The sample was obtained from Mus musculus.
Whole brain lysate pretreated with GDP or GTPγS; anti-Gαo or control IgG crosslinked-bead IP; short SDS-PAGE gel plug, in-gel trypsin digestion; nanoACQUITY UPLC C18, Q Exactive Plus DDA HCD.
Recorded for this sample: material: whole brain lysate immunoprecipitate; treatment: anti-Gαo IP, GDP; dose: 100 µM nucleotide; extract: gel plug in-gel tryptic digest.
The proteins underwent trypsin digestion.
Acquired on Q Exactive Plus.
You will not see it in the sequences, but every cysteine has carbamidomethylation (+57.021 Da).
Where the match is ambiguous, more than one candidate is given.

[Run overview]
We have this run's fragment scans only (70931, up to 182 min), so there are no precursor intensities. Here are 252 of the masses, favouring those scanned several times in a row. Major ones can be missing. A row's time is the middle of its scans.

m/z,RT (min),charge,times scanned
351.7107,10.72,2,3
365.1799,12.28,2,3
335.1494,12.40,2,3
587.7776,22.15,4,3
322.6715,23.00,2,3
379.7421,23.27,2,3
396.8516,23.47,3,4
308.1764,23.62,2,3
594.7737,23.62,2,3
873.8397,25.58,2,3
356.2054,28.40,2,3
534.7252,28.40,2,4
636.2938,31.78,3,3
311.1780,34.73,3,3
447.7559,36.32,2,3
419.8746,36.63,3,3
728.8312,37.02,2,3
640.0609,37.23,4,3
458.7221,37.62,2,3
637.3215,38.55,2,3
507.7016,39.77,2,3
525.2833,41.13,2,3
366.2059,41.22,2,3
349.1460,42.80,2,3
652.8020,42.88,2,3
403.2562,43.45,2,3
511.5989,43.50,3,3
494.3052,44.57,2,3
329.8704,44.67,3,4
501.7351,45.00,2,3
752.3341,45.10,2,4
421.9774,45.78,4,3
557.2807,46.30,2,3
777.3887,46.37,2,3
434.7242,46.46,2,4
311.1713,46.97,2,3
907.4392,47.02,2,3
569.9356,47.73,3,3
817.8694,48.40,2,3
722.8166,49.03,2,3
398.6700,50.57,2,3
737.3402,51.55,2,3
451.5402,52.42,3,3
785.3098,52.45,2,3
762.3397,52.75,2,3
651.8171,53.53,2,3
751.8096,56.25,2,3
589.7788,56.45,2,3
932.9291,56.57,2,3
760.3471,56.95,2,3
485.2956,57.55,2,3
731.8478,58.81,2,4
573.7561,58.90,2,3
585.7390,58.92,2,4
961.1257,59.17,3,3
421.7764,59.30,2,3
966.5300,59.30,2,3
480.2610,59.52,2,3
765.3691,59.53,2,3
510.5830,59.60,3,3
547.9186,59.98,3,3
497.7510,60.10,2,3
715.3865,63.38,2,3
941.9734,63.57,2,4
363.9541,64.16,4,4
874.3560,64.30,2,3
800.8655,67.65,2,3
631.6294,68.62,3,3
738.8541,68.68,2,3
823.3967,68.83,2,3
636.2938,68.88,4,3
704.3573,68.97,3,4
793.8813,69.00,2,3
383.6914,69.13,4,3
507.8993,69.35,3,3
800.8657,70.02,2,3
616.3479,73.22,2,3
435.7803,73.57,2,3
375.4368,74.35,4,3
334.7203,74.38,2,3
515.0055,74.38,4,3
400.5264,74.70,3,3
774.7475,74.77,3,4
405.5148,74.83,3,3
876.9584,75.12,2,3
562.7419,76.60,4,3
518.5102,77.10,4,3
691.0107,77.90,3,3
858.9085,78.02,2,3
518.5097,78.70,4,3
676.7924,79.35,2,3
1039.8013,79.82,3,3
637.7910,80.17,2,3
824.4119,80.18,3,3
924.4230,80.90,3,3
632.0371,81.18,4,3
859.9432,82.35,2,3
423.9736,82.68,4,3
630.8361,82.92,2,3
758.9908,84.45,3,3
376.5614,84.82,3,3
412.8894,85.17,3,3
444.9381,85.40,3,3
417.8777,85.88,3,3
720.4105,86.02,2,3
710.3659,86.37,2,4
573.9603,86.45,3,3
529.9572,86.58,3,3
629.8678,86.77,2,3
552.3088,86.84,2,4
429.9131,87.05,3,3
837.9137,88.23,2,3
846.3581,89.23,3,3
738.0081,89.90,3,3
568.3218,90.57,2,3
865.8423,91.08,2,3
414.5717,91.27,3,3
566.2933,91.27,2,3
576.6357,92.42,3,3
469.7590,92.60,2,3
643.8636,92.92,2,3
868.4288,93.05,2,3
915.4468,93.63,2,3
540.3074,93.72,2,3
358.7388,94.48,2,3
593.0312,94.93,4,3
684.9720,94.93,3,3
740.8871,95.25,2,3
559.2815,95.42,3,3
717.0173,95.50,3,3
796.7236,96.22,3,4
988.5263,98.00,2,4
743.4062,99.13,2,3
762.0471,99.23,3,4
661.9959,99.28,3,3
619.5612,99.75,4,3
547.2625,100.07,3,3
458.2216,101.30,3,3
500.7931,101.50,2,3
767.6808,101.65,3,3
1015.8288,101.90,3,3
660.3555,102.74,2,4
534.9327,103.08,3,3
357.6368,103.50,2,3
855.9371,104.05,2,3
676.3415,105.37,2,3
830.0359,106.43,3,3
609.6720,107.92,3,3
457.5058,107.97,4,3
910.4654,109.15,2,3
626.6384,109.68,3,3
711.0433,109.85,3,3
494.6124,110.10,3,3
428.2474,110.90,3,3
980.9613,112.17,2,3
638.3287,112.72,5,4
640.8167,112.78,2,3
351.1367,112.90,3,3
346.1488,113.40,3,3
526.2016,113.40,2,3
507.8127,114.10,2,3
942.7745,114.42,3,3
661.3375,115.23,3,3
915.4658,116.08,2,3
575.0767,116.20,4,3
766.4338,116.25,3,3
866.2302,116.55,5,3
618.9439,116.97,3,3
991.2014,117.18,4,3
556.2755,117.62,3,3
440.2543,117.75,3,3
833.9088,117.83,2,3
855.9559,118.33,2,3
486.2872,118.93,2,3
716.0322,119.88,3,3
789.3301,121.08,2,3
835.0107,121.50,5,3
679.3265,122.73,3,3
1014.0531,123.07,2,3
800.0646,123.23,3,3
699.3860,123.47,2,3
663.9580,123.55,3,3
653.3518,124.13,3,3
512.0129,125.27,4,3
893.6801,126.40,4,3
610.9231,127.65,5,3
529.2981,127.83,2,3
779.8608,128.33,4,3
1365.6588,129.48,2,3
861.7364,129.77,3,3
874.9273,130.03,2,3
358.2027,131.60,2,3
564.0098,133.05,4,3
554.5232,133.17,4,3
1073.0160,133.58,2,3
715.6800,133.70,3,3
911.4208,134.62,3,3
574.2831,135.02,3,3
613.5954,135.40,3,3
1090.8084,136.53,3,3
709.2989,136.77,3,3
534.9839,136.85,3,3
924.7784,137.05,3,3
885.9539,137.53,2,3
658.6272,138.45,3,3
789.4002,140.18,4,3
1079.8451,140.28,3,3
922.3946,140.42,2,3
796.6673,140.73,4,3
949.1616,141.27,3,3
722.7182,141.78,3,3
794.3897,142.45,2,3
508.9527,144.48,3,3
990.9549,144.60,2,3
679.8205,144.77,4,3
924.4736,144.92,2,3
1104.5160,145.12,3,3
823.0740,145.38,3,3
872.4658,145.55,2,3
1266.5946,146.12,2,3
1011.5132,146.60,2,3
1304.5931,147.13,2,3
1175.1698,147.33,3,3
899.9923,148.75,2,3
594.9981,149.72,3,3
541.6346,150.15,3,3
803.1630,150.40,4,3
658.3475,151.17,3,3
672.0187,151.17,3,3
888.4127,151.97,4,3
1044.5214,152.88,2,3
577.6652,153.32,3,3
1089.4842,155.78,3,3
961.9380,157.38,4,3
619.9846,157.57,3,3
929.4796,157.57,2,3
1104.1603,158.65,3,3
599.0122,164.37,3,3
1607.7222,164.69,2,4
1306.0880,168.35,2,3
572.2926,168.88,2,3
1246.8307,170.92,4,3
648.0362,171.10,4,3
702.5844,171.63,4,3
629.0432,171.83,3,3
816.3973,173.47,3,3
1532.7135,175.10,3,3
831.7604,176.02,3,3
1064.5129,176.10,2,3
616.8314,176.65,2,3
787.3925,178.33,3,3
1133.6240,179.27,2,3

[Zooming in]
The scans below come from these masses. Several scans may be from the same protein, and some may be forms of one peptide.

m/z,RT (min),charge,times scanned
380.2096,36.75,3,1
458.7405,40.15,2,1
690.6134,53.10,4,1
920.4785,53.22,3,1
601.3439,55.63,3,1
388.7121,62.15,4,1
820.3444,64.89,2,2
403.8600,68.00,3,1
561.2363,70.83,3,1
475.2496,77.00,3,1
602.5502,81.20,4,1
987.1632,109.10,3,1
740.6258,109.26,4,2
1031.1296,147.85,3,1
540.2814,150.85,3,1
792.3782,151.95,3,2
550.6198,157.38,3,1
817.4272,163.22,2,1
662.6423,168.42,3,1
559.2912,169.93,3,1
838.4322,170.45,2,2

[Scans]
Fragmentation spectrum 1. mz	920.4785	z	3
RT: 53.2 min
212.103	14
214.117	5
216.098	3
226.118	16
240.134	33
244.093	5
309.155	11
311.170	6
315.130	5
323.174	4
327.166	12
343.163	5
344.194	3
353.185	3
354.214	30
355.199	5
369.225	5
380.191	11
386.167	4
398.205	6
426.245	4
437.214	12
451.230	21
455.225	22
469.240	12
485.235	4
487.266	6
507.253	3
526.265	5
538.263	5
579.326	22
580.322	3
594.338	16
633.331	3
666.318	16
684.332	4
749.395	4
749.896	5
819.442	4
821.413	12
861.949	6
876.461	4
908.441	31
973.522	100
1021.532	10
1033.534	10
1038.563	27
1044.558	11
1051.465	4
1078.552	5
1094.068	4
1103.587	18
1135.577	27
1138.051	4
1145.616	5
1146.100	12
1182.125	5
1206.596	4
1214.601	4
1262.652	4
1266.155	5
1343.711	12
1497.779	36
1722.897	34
Peak annotations: y3 +PPR at 369.225; y4 +G at 426.245; y6 +PA at 594.338; y8 +PQ at 819.442; y9 +G at 876.461; y10 +P at 973.522; y10^2 at 487.266; y11 +A at 1044.558; y12 +T at 1145.616; y14 +PT at 1343.711; y16 +PG at 1497.779; y16^2 at 749.395; y18 +PQ at 1722.897; y18^2 at 861.949; y22^2 at 1038.563; y24^2 +SQ at 1146.100; b4 at 327.166; b5 +A at 398.205; b6 +A at 469.240; b8 +SQ at 684.332; b14 at 1262.652; y7-NH3^2 at 353.185; y23-NH3^2 at 1094.068; b3-H2O at 212.103; b4-H2O at 309.155; b5-H2O at 380.191; b6-H2O at 451.230; b7-H2O at 538.263; b8-H2O at 666.318; SQ internal at 216.098; QP internal at 226.118; APA internal at 240.134; APAA internal at 311.170; PQP internal at 323.174; KPQ internal at 354.214; PAASQ internal at 455.225; PAGKPQ internal at 579.326; y16^2 13C at 749.896
Best candidate: GTAPAASQPAGKPQPGPTTAPGPQPAGPPR [99%]
Source protein: Protein bassoon (Bsn, O88737)

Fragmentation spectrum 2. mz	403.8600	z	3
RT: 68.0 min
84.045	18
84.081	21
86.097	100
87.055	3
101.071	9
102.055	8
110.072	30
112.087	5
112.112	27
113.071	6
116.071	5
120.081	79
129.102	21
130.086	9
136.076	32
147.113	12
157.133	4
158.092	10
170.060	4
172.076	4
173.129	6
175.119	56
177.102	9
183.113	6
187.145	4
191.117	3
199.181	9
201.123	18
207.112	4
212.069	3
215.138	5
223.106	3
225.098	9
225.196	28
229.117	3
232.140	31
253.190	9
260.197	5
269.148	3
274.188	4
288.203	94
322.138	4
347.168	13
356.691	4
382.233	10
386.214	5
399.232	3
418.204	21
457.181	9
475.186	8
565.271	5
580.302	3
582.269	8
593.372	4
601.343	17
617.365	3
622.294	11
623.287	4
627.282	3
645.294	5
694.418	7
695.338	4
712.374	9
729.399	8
Peak annotations: y1 +R at 175.119; y2 +G at 232.140; y3 +D at 347.168; y4 +A at 418.204; y5 +F at 565.271; y6 +G at 622.294; b2 +HS at 225.098; b6 at 645.294; y1-NH3 at 158.092; b4-H2O at 457.181; b6-H2O at 627.282; SL-CO internal at 173.129; SL-H2O internal at 183.113; SL internal at 201.123; imm. L/I at 86.097; imm. H at 110.072; imm. R-NH3 at 112.087; imm. F at 120.081; imm. Y at 136.076
Best candidate: HSYSLGFADGR [99%]
Source protein: Protein bassoon (Bsn, O88737)

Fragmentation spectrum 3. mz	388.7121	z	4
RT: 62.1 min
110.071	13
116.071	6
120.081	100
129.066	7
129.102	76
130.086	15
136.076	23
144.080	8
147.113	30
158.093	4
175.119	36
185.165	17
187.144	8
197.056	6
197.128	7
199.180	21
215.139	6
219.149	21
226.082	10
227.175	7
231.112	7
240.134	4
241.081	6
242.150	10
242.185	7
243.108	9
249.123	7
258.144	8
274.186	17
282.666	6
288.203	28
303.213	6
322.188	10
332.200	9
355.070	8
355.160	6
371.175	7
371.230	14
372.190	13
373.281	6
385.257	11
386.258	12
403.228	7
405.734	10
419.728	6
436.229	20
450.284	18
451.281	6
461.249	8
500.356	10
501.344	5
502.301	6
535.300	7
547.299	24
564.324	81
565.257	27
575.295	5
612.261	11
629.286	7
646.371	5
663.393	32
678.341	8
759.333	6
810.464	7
Peak annotations: y1 +K at 147.113; y2 +R at 303.213; y3 +F at 450.284; y4 +N at 564.324; y4^2 at 282.666; y5 +V at 663.393; y5^2 at 332.200; y6 +F at 810.464; y6^2 at 405.734; b2 +LK at 242.185; b3 +E at 371.230; y1-H2O at 129.102; y1-NH3 at 130.086; y4-NH3 at 547.299; y5-NH3 at 646.371; y7-H2O^2 at 461.249; KEN internal at 372.190; imm. F at 120.081
Best candidate: LKENQEFVNFRK [99%]
Source protein: Protein NipSnap homolog 2 (Nipsnap2, O55126)

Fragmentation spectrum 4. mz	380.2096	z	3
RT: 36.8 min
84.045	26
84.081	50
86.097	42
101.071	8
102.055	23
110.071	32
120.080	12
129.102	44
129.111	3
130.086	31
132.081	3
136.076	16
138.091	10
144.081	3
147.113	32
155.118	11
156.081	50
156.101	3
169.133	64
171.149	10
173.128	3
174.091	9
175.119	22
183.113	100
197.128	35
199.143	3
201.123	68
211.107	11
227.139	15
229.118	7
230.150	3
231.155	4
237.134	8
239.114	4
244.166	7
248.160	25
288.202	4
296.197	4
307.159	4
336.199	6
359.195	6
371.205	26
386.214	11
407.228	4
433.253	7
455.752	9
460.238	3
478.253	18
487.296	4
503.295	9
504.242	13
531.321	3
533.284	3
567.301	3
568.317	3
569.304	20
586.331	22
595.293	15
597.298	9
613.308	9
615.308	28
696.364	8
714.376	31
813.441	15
Peak annotations: y1 +K at 147.113; y2 +T at 248.160; y4 +TE at 478.253; y5 +H at 615.308; y6 +V at 714.376; y7 +V at 813.441; y7^2 at 407.228; y8^2 +P at 455.752; b2 +EV at 229.118; y1-H2O at 129.102; y1-NH3 at 130.086; y2-H2O at 230.150; y3-H2O at 359.195; y4-H2O at 460.238; y5-H2O at 597.298; y6-H2O at 696.364; b2-H2O at 211.107; a1 at 102.055; a2 at 201.123; VPV internal at 296.197; VVH internal at 336.199; PVVH internal at 433.253; imm. E-H2O at 84.045; imm. K-NH3 at 84.081; imm. H at 110.071
Best candidate: EVPVVHTETK [99%]
Source protein: Band 4.1-like protein 3 (Epb41l3, Q9WV92)

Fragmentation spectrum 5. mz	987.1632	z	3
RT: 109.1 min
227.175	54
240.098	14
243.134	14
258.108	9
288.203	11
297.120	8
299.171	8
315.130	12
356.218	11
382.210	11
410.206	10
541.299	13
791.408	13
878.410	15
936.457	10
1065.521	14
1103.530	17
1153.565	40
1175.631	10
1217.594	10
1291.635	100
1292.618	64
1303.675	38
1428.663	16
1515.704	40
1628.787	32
Peak annotations: y9 at 1065.521; y12 +HPE at 1428.663; y13 +S at 1515.704; y14 +L at 1628.787; y21^2 at 1153.565; b2 +LL at 227.175; b3 +E at 356.218; b5 +QG at 541.299; y7-H2O^2 at 410.206; b23-H2O^2 at 1217.594; EQ-H2O internal at 240.098; LE internal at 243.134; EQ internal at 258.108; EQG-H2O internal at 297.120; QGI internal at 299.171; EQG internal at 315.130
Best candidate: LLEQGITGPEGHVLSHPEEVEAEAVYR [90%]
Source protein: Dihydropyrimidinase-related protein 4 (Dpysl4, O35098)

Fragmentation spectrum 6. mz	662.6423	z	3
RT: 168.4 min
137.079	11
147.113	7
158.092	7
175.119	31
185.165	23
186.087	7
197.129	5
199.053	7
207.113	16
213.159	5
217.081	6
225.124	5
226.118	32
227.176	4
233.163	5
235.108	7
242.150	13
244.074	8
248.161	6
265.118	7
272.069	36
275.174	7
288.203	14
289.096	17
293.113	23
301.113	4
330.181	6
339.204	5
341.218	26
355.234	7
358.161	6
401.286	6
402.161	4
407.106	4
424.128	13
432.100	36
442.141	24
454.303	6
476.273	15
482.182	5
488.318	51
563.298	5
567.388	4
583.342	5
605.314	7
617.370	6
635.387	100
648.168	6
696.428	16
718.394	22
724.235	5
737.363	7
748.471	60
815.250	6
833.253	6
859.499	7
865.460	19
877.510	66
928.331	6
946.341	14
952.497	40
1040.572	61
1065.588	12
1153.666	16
Peak annotations: y1 +R at 175.119; y2 +I at 288.203; y3 +L at 401.286; y4 +S at 488.318; y5 +F at 635.387; y6 +I at 748.471; y7 +E at 877.510; y8 +Y at 1040.572; y9 +I at 1153.666; b2 +CQ[Ammonia-loss] at 272.069; b3 +C at 432.100; b5 +TD at 648.168; b7 +GQ at 833.253; b8 +I at 946.341; y1-NH3 at 158.092; y5-H2O at 617.370; y7-H2O at 859.499; b7-H2O at 815.250; b8-H2O at 928.331; a2 at 244.074; GQ internal at 186.087; FS-CO internal at 207.113; TD internal at 217.081; LI internal at 227.176; FS internal at 235.108; QI internal at 242.150; YE-CO internal at 265.118; YE internal at 293.113; DGQ internal at 301.113; TDGQ internal at 402.161
Best candidate: CQ[Ammonia-loss]CTDGQIYEIFSLIR [55%] or CQCTDGQ[Ammonia-loss]IYEIFSLIR [15%] or anything else [30%]
These differ only in where the modification sits.
Source protein: Dihydropyrimidinase-related protein 4 (Dpysl4, O35098), if the peptide is right

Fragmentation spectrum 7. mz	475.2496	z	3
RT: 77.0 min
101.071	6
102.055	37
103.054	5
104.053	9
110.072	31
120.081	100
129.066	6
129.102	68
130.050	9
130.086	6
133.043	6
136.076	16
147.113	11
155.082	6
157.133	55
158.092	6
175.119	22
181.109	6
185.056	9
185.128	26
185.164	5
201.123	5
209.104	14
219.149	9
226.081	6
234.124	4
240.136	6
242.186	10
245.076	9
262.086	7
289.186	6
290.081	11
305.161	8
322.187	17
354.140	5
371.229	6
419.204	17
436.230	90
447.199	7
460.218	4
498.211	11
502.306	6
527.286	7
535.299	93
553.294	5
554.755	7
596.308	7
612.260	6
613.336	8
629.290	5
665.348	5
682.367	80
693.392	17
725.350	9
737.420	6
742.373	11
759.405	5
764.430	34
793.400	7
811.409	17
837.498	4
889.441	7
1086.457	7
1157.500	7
Relative to scan 3, the neutral mass is about 128.09 Da lighter. The peaks in common include scan 3's b2 and b3. Shifted by that mass: that scan's y2 to 175.119 (y1 here), y3 to 322.187 (y2 here), y4 to 436.230 (y3 here), y5 to 535.299 (y4 here), y6 to 682.367 (y5 here).
Peak annotations: y1 +R at 175.119; y2 +F at 322.187; y3 +N at 436.230; y4 +V at 535.299; y5 +F at 682.367; y6 +E at 811.409; b2 +LK at 242.186; b3 +E at 371.229; b5 +NQ at 613.336; b6 +E at 742.373; b7 +F at 889.441; y1-NH3 at 158.092; y2-NH3 at 305.161; y3-NH3 at 419.204; y6-H2O at 793.400; b5-NH3 at 596.308; b6-NH3 at 725.350; imm. Q at 101.071; imm. E at 102.055; imm. F at 120.081
Best candidate: LKENQEFVNFR [98%]
Source protein: Protein NipSnap homolog 2 (Nipsnap2, O55126)

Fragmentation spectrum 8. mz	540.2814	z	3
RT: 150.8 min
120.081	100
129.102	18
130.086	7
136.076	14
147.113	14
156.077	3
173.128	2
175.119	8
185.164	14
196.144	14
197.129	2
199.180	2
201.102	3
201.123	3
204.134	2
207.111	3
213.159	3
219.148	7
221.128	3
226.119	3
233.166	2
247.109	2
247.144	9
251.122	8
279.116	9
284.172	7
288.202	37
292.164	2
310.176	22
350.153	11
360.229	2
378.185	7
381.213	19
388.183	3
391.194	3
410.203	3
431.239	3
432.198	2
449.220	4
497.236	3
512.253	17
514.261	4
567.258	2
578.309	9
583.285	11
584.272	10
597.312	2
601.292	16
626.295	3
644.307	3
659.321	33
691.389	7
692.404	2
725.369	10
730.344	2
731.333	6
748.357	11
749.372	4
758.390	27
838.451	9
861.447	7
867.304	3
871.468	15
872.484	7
Peak annotations: y1 +K at 147.113; y2 +Y at 310.176; y3 +A at 381.213; y4 +M at 512.253; y5 +F at 659.321; y6 +V at 758.390; y7 +L at 871.468; b5 at 514.261; b6 +S at 601.292; b7 +F at 748.357; b8 +L at 861.447; y1-H2O at 129.102; y1-NH3 at 130.086; y2-H2O at 292.164; b2-H2O at 226.119; b5-NH3 at 497.236; b6-H2O at 583.285; b6-NH3 at 584.272; b7-H2O at 730.344; b7-NH3 at 731.333; LV-CO internal at 185.164; LV internal at 213.159; VF-CO internal at 219.148; VF internal at 247.144; FM-CO internal at 251.122; FM internal at 279.116; FMA internal at 350.153; FLV internal at 360.229; VFM internal at 378.185; VFMA internal at 449.220; imm. F at 120.081; imm. Y at 136.076
Best candidate: DKGVNSFLVFMAYK [99%]
Source protein: Dihydropyrimidinase-related protein 4 (Dpysl4, O35098)

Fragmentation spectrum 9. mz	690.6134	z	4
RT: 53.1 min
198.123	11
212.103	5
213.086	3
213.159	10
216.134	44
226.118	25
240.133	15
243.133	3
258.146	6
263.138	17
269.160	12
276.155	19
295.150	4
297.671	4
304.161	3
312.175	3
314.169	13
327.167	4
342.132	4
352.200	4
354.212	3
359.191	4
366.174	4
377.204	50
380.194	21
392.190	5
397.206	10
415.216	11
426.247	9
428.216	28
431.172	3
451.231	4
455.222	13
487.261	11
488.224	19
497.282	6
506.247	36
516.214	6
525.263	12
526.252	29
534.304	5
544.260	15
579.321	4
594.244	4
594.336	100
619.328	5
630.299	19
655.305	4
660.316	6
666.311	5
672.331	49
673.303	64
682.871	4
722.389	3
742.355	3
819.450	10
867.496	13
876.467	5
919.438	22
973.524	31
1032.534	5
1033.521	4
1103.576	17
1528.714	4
The same neutral mass as scan 1, in a different charge state and at about the same time. Recurring here: scan 1's b4, y4, y6, y8, y9, y10 and y10^2.
Peak annotations: y4 at 426.247; y5 +A at 497.282; y6 +P at 594.336; y6^2 at 297.671; y7 +Q at 722.389; y8 +P at 819.450; y9 +G at 876.467; y10 +P at 973.524; y10^2 at 487.261; b4 at 327.167; y3-NH3 at 352.200; b3-H2O at 212.103; b5-H2O at 380.194; b6-H2O at 451.231; b8-H2O at 666.311; PAG internal at 226.118; APA internal at 240.133; KPQ internal at 354.212; PAASQ internal at 455.222; PGPTTA internal at 525.263; PAGKPQ internal at 579.321
Best candidate: GTAPAASQPAGKPQPGPTTAPGPQPAGPPR [90%]
Source protein: Protein bassoon (Bsn, O88737)

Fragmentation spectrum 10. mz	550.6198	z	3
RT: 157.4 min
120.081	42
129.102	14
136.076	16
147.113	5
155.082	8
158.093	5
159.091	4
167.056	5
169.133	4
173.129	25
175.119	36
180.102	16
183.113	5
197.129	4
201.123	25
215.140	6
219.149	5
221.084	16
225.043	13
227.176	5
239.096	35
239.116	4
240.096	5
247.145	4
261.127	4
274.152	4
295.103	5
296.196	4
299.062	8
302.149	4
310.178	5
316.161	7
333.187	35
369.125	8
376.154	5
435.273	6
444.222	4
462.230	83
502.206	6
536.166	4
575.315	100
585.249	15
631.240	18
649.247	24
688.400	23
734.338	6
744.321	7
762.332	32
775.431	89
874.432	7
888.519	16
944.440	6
Peak annotations: y1 +R at 175.119; y3 +SA at 333.187; y4 +E at 462.230; y5 +L at 575.315; y6 +L at 688.400; y7 +S at 775.431; y8 +L at 888.519; b2 +LM[Oxidation] at 261.127; b3 +D at 376.154; b6 +GSE at 649.247; b7 +I at 762.332; y1-NH3 at 158.093; y3-NH3 at 316.161; y4-H2O at 444.222; b2-CH4SO at 197.129; b6-CH4SO at 585.249; b6-H2O at 631.240; b7-H2O at 744.321; b9-H2O at 944.440; a7 at 734.338; LS-CO internal at 173.129; LS-H2O internal at 183.113; LS internal at 201.123; IL internal at 227.176
Best candidate: LM[Oxidation]DGSEILSLLESAR [99%]
Source protein: Band 4.1-like protein 3 (Epb41l3, Q9WV92)

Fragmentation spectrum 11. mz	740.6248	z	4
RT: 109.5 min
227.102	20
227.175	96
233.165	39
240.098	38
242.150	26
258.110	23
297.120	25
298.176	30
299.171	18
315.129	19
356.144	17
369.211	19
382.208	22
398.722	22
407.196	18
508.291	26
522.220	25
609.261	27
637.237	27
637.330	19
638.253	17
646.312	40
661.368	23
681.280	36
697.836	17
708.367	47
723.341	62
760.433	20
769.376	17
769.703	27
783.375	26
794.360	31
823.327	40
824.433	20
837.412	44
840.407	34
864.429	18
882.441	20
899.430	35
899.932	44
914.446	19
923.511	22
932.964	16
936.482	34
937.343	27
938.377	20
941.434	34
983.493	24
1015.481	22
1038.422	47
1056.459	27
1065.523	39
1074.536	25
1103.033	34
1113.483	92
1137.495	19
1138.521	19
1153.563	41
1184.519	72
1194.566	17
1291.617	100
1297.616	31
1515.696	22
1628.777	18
Same neutral mass as scan 5, in a different charge state and at about the same time. The peaks in common include that scan's b2, y9, y13, y14 and y21^2.
Peak annotations: y4 at 508.291; y5 +E at 637.330; y6 +A at 708.367; y7 +E at 837.412; y8 +V at 936.482; y9 +E at 1065.523; y10 +E at 1194.566; y11 +P at 1291.617; y11^2 at 646.312; y13 +SH at 1515.696; y14 +L at 1628.777; y15^2 +V at 864.429; y16^2 +H at 932.964; y20^2 at 1103.033; y21^2 +T at 1153.563; y21^3 at 769.376; b2 +LL at 227.175; EQG-H2O internal at 297.120; QGI internal at 299.171; EQG internal at 315.129; PEE internal at 356.144; ITGP internal at 369.211
Best candidate: LLEQGITGPEGHVLSHPEEVEAEAVYR [99%]
Source protein: Dihydropyrimidinase-related protein 4 (Dpysl4, O35098)

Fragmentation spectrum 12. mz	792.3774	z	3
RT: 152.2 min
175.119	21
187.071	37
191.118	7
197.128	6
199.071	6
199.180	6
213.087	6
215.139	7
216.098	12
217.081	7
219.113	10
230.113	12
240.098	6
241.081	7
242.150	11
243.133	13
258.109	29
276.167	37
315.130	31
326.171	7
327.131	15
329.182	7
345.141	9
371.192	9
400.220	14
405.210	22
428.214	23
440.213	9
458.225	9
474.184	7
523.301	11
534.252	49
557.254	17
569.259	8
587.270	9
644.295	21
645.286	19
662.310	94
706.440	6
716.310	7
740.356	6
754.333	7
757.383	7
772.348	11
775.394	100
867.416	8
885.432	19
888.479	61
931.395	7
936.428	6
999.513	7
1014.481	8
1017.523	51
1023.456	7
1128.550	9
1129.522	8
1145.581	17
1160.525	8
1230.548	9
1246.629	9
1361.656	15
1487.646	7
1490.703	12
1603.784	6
Peak annotations: -
Best candidate: no confident match

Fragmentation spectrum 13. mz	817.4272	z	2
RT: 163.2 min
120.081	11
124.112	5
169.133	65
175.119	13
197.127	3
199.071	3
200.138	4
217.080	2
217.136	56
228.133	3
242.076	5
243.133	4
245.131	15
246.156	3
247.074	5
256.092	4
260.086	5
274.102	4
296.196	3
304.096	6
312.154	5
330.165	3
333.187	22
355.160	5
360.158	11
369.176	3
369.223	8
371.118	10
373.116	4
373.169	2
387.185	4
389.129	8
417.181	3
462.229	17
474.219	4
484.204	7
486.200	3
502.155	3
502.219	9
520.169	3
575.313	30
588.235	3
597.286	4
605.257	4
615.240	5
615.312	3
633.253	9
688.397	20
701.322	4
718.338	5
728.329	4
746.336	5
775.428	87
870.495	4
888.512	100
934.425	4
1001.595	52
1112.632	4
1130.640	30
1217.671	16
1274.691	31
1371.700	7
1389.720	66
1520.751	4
Compared with scan 10, this peptide measures about 16.00 Da lighter. Recurring here: scan 10's y1, y3, y4, y5, y6, y7 and y8. Shifted by that mass: that scan's b2 to 245.131, b3 to 360.158, b6 to 633.253, b7 to 746.336.
Peak annotations: y1 +R at 175.119; y2 +A at 246.156; y3 +S at 333.187; y4 +E at 462.229; y5 +L at 575.313; y6 +L at 688.397; y7 +S at 775.428; y8 +L at 888.512; y9 +I at 1001.595; y10 +E at 1130.640; y11 +S at 1217.671; y12 +G at 1274.691; y13 +D at 1389.720; y14 +M at 1520.751; b2 +LM at 245.131; b3 +D at 360.158; b4 +G at 417.181; b6 +SE at 633.253; b7 +I at 746.336; y8-H2O at 870.495; y10-H2O at 1112.632; y13-H2O at 1371.700; b5-H2O at 486.200; b6-H2O at 615.240; b7-H2O at 728.329; a2 at 217.136; a6 at 605.257; a7 at 718.338; SE-H2O internal at 199.071; SE internal at 217.080; DGS-H2O internal at 242.076; EI internal at 243.133; MD internal at 247.074; GSE-H2O internal at 256.092; DGS internal at 260.086; GSE internal at 274.102; MDG internal at 304.096; SEI-H2O internal at 312.154; SEI internal at 330.165; GSEI internal at 387.185; DGSE internal at 389.129
Best candidate: LMDGSEILSLLESAR [99%]
Source protein: Band 4.1-like protein 3 (Epb41l3, Q9WV92)

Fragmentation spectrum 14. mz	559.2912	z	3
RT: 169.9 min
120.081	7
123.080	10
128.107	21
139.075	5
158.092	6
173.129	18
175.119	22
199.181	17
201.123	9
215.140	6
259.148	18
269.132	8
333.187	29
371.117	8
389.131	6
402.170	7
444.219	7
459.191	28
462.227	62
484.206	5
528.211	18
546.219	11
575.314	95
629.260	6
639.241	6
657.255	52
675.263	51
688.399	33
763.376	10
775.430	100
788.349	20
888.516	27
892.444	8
Compared with scan 10, the neutral mass is about 26.01 Da heavier. Recurring here: scan 10's y1, y3, y4, y5, y6, y7 and y8. Moved by the same mass: scan 10's b3 to 402.170, b6 to 675.263, b7 to 788.349.
Peak annotations: y1 +R at 175.119; y3 +SA at 333.187; y4 +E at 462.227; y5 +L at 575.314; y6 +L at 688.399; y7 +S at 775.430; y8 +L at 888.516; b3 +[Delta:H(2)C(2)]-LM[Oxidation]D at 402.170; b4 +G at 459.191; b5 +S at 546.219; b6 +E at 675.263; b7 +I at 788.349; y1-NH3 at 158.092; y4-H2O at 444.219; b2-H2O at 269.132; b5-H2O at 528.211; b6-H2O at 657.255; a2 at 259.148; LS-CO internal at 173.129; LS internal at 201.123; DGSE internal at 389.131
Best candidate: [Delta:H(2)C(2)]-LM[Oxidation]DGSEILSLLESAR [90%]
Source protein: Band 4.1-like protein 3 (Epb41l3, Q9WV92)

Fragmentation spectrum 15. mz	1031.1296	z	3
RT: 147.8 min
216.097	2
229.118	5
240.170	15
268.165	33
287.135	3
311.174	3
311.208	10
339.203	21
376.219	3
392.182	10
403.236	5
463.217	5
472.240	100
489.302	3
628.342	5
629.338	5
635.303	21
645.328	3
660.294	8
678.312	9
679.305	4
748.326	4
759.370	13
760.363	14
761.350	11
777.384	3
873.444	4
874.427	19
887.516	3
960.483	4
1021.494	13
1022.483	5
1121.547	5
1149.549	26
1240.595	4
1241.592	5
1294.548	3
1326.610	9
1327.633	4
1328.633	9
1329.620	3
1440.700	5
Peak annotations: -
Best candidate: none found

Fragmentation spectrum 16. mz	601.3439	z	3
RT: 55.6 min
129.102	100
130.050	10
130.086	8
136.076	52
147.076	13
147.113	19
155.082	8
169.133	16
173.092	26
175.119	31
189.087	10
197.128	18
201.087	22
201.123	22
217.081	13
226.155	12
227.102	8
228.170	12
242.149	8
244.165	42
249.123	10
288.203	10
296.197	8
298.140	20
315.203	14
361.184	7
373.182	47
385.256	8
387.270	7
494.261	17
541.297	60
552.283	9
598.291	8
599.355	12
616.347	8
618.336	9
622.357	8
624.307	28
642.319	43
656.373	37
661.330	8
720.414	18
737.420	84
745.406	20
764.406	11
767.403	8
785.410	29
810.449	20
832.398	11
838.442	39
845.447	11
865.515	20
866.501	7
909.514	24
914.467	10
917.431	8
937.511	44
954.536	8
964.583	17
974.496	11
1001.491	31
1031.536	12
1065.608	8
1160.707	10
Peak annotations: y1 +K at 147.113; y2 +P at 244.165; y3 +A at 315.203; y5 +PE at 541.297; y7 +PV at 737.420; y8 +K at 865.515; y9 +V at 964.583; y11 +PV at 1160.707; b3 +RTD at 373.182; b6 +PAT at 642.319; b8 +PV at 838.442; b9 +V at 937.511; b10 +K at 1065.608; y1-H2O at 129.102; y1-NH3 at 130.086; y2-H2O at 226.155; y6-H2O at 622.357; b6-H2O at 624.307; b7-H2O^2 at 361.184; a8 at 810.449; a9 at 909.514; PVV internal at 296.197; PEA internal at 298.140; PVPEA internal at 494.261
Best candidate: RTDPATPVVKPVPEAPK [99%]
Source protein: Protein bassoon (Bsn, O88737)

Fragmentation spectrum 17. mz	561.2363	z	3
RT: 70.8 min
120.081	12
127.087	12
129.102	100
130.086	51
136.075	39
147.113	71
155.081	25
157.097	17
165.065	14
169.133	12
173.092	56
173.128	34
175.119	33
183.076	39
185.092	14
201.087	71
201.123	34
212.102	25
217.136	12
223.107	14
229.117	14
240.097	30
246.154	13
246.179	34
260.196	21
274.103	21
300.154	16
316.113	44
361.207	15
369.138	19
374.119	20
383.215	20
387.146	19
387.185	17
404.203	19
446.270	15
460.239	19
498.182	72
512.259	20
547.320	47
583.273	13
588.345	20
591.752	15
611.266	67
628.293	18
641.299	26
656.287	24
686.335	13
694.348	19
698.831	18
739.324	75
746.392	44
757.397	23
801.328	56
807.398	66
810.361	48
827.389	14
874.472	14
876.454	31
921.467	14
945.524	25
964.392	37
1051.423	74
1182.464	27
Peak annotations: y1 +R at 175.119; y2 +A at 246.154; y3 +H at 383.215; y4 +E at 512.259; y5 +E at 641.299; y6 +C at 801.328; y7 +Y at 964.392; y8 +S at 1051.423; y9 +M at 1182.464; b2 +[Acetyl]-AS at 201.087; b4 +AD at 387.146; b2-H2O at 183.076; b4-H2O at 369.138; a2 at 173.092; SAD internal at 274.103; ADL internal at 300.154; SADL internal at 387.185; imm. Y at 136.075
Best candidate: [Acetyl]-ASADLMSYCEEHAR [80%] or anything else [20%]
Source protein: Guanine nucleotide-binding protein G(I)/G(S)/G(O) subunit gamma-12 (Gng12, Q9DAS9), if the peptide is right

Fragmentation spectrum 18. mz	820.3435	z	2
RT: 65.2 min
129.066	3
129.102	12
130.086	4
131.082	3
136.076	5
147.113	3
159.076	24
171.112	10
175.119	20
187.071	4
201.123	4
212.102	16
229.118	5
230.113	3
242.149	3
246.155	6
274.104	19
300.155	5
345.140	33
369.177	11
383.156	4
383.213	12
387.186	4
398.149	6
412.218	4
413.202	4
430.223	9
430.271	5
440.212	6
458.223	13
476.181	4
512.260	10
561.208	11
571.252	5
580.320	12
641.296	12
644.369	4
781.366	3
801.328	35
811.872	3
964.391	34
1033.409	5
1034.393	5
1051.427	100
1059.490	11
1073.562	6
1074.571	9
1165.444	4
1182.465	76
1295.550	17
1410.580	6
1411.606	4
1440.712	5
Peak annotations: y1 +R at 175.119; y2 +A at 246.155; y3 +H at 383.213; y4 +E at 512.260; y5 +E at 641.296; y6 +C at 801.328; y7 +Y at 964.391; y8 +S at 1051.427; y9 +M at 1182.465; y10 +L at 1295.550; y11 +D at 1410.580; b2 +AS at 159.076; b3 +A at 230.113; b4 +D at 345.140; b5 +L at 458.223; y8-H2O at 1033.409; y8-NH3 at 1034.393; y9-NH3 at 1165.444; b3-H2O at 212.102; b5-H2O at 440.212; b6-H2O at 571.252; a2 at 131.082; AD internal at 187.071; DL-CO internal at 201.123; DL internal at 229.118; SAD internal at 274.104; ADL internal at 300.155; SADL internal at 387.186; imm. Y at 136.076
Best candidate: ASADLMSYCEEHAR [99%]
Source protein: Guanine nucleotide-binding protein G(I)/G(S)/G(O) subunit gamma-12 (Gng12, Q9DAS9)

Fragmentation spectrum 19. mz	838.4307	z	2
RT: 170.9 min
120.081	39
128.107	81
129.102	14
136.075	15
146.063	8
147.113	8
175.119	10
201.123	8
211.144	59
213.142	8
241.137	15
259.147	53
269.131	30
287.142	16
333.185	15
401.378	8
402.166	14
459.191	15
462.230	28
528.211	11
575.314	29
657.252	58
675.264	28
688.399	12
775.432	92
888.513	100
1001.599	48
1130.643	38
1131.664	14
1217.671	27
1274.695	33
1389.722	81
Compared with scan 13, the neutral mass is about 42.01 Da heavier. Recurring here: scan 13's y6, y7, y8, y9, y10, y11, y12 and y13. Shifted by that mass: scan 13's b2 to 287.142, b3 to 402.166, b4 to 459.191, b6 to 675.264.
Peak annotations: y1 +R at 175.119; y3 +SA at 333.185; y4 +E at 462.230; y5 +L at 575.314; y6 +L at 688.399; y7 +S at 775.432; y8 +L at 888.513; y9 +I at 1001.599; y10 +E at 1130.643; y11 +S at 1217.671; y12 +G at 1274.695; y13 +D at 1389.722; b2 +[Acetyl]-LM at 287.142; b3 +D at 402.166; b4 +G at 459.191; b6 +SE at 675.264; b2-H2O at 269.131; b5-H2O at 528.211; b6-H2O at 657.252; a1 at 128.107; a2 at 259.147; LS internal at 201.123
Best candidate: [Acetyl]-LMDGSEILSLLESAR [85%] or anything else [15%]
Source protein: Band 4.1-like protein 3 (Epb41l3, Q9WV92)

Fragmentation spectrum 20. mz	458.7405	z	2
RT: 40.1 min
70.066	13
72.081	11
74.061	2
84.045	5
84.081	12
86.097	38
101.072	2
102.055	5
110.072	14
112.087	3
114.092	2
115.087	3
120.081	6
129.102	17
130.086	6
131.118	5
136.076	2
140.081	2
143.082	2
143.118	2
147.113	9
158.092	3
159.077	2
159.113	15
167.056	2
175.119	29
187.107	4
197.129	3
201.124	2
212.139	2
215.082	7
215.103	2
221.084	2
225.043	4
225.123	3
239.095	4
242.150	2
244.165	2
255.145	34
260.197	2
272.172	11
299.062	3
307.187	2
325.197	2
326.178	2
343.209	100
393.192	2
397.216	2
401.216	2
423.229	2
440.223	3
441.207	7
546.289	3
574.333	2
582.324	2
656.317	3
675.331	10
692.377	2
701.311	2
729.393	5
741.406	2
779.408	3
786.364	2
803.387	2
Peak annotations: y1 +R at 175.119; y4 +ELE at 546.289; y5 +E at 675.331; y6 +Q at 803.387; b2 +LQ at 242.150; y1-NH3 at 158.092; y6-NH3 at 786.364; y6-H2O^2 at 393.192; b2-NH3 at 225.123; imm. E-H2O at 84.045; imm. L/I at 86.097; imm. Q at 101.072; imm. E at 102.055; imm. R-NH3 at 112.087
Best candidate: LQEELER [80%] or LQLEEER [5%]
More than one peptide fits the precursor and some of the fragments.
Source protein: Protein bassoon (Bsn, O88737) (or a close relative), if the peptide is right

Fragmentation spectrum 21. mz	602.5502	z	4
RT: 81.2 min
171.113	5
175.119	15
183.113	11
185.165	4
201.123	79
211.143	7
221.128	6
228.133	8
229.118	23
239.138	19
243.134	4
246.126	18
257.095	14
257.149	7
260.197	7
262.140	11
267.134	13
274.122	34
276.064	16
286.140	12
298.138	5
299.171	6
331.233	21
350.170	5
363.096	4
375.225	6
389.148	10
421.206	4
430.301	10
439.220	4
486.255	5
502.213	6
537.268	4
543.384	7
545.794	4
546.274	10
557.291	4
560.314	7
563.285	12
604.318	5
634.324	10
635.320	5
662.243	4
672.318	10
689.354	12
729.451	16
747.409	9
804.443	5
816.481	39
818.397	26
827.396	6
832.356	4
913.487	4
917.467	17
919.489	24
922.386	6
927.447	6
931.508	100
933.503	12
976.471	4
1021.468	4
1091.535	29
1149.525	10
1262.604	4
Peak annotations: y1 +R at 175.119; y4 +EQK at 560.314; y5 +E at 689.354; y6 +E at 818.397; y7 +V at 917.467; y14^2 at 827.396; y17^2 +AQV at 976.471; b2 +DL at 229.118; b3 +G at 286.140; b11 at 1091.535; b11^2 at 546.274; b13 +NG at 1262.604; y5-NH3 at 672.318; b11-H2O^2 at 537.268; a2 at 201.123; GAV internal at 228.133; VAQ internal at 299.171
Best candidate: DLGAVAQVHAENGDIVEEEQKR [99%]
Source protein: Dihydropyrimidinase-related protein 4 (Dpysl4, O35098)

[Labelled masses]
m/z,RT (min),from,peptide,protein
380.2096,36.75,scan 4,EVPVVHTETK,Epb41l3
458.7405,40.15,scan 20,LQEELER (uncertain),"Bsn (or a close relative), if the peptide is right"
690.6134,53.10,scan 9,GTAPAASQPAGKPQPGPTTAPGPQPAGPPR,Bsn
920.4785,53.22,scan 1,GTAPAASQPAGKPQPGPTTAPGPQPAGPPR,Bsn
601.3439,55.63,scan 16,RTDPATPVVKPVPEAPK,Bsn
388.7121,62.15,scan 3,LKENQEFVNFRK,Nipsnap2
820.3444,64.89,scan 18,ASADLMSYCEEHAR,Gng12
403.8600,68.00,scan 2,HSYSLGFADGR,Bsn
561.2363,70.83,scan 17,[Acetyl]-ASADLMSYCEEHAR (uncertain),"Gng12, if the peptide is right"
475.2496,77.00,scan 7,LKENQEFVNFR,Nipsnap2
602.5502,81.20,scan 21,DLGAVAQVHAENGDIVEEEQKR,Dpysl4
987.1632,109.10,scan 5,LLEQGITGPEGHVLSHPEEVEAEAVYR,Dpysl4
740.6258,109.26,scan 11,LLEQGITGPEGHVLSHPEEVEAEAVYR,Dpysl4
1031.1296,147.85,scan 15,not assigned,-
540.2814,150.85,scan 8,DKGVNSFLVFMAYK,Dpysl4
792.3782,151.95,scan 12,not assigned,-
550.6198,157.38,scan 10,LM[Oxidation]DGSEILSLLESAR,Epb41l3
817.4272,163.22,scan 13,LMDGSEILSLLESAR,Epb41l3
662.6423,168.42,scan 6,CQ[Ammonia-loss]CTDGQIYEIFSLIR (uncertain),"Dpysl4, if the peptide is right"
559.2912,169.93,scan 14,[Delta:H(2)C(2)]-LM[Oxidation]DGSEILSLLESAR,Epb41l3
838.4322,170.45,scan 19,[Acetyl]-LMDGSEILSLLESAR,Epb41l3

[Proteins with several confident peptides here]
- Scans 1, 2, 9 and 16: 3 peptides of Protein bassoon (Bsn, O88737). These scans cover residues 654-670, 2026-2036 and 3824-3853 of its 3942 residues. Scan 20 may belong here too.
- Scans 3 and 7: 2 peptides of Protein NipSnap homolog 2 (Nipsnap2, O55126). These scans cover residues 139-150 of its 281 residues.
- Scans 4, 10, 13, 14 and 19: 2 peptides of Band 4.1-like protein 3 (Epb41l3, Q9WV92). These scans cover residues 631-645 and 816-825 of its 929 residues.
- Scans 5, 8, 11 and 21: 3 peptides of Dihydropyrimidinase-related protein 4 (Dpysl4, O35098). These scans cover residues 158-171 and 190-238 of its 572 residues. Scan 6 may belong here too.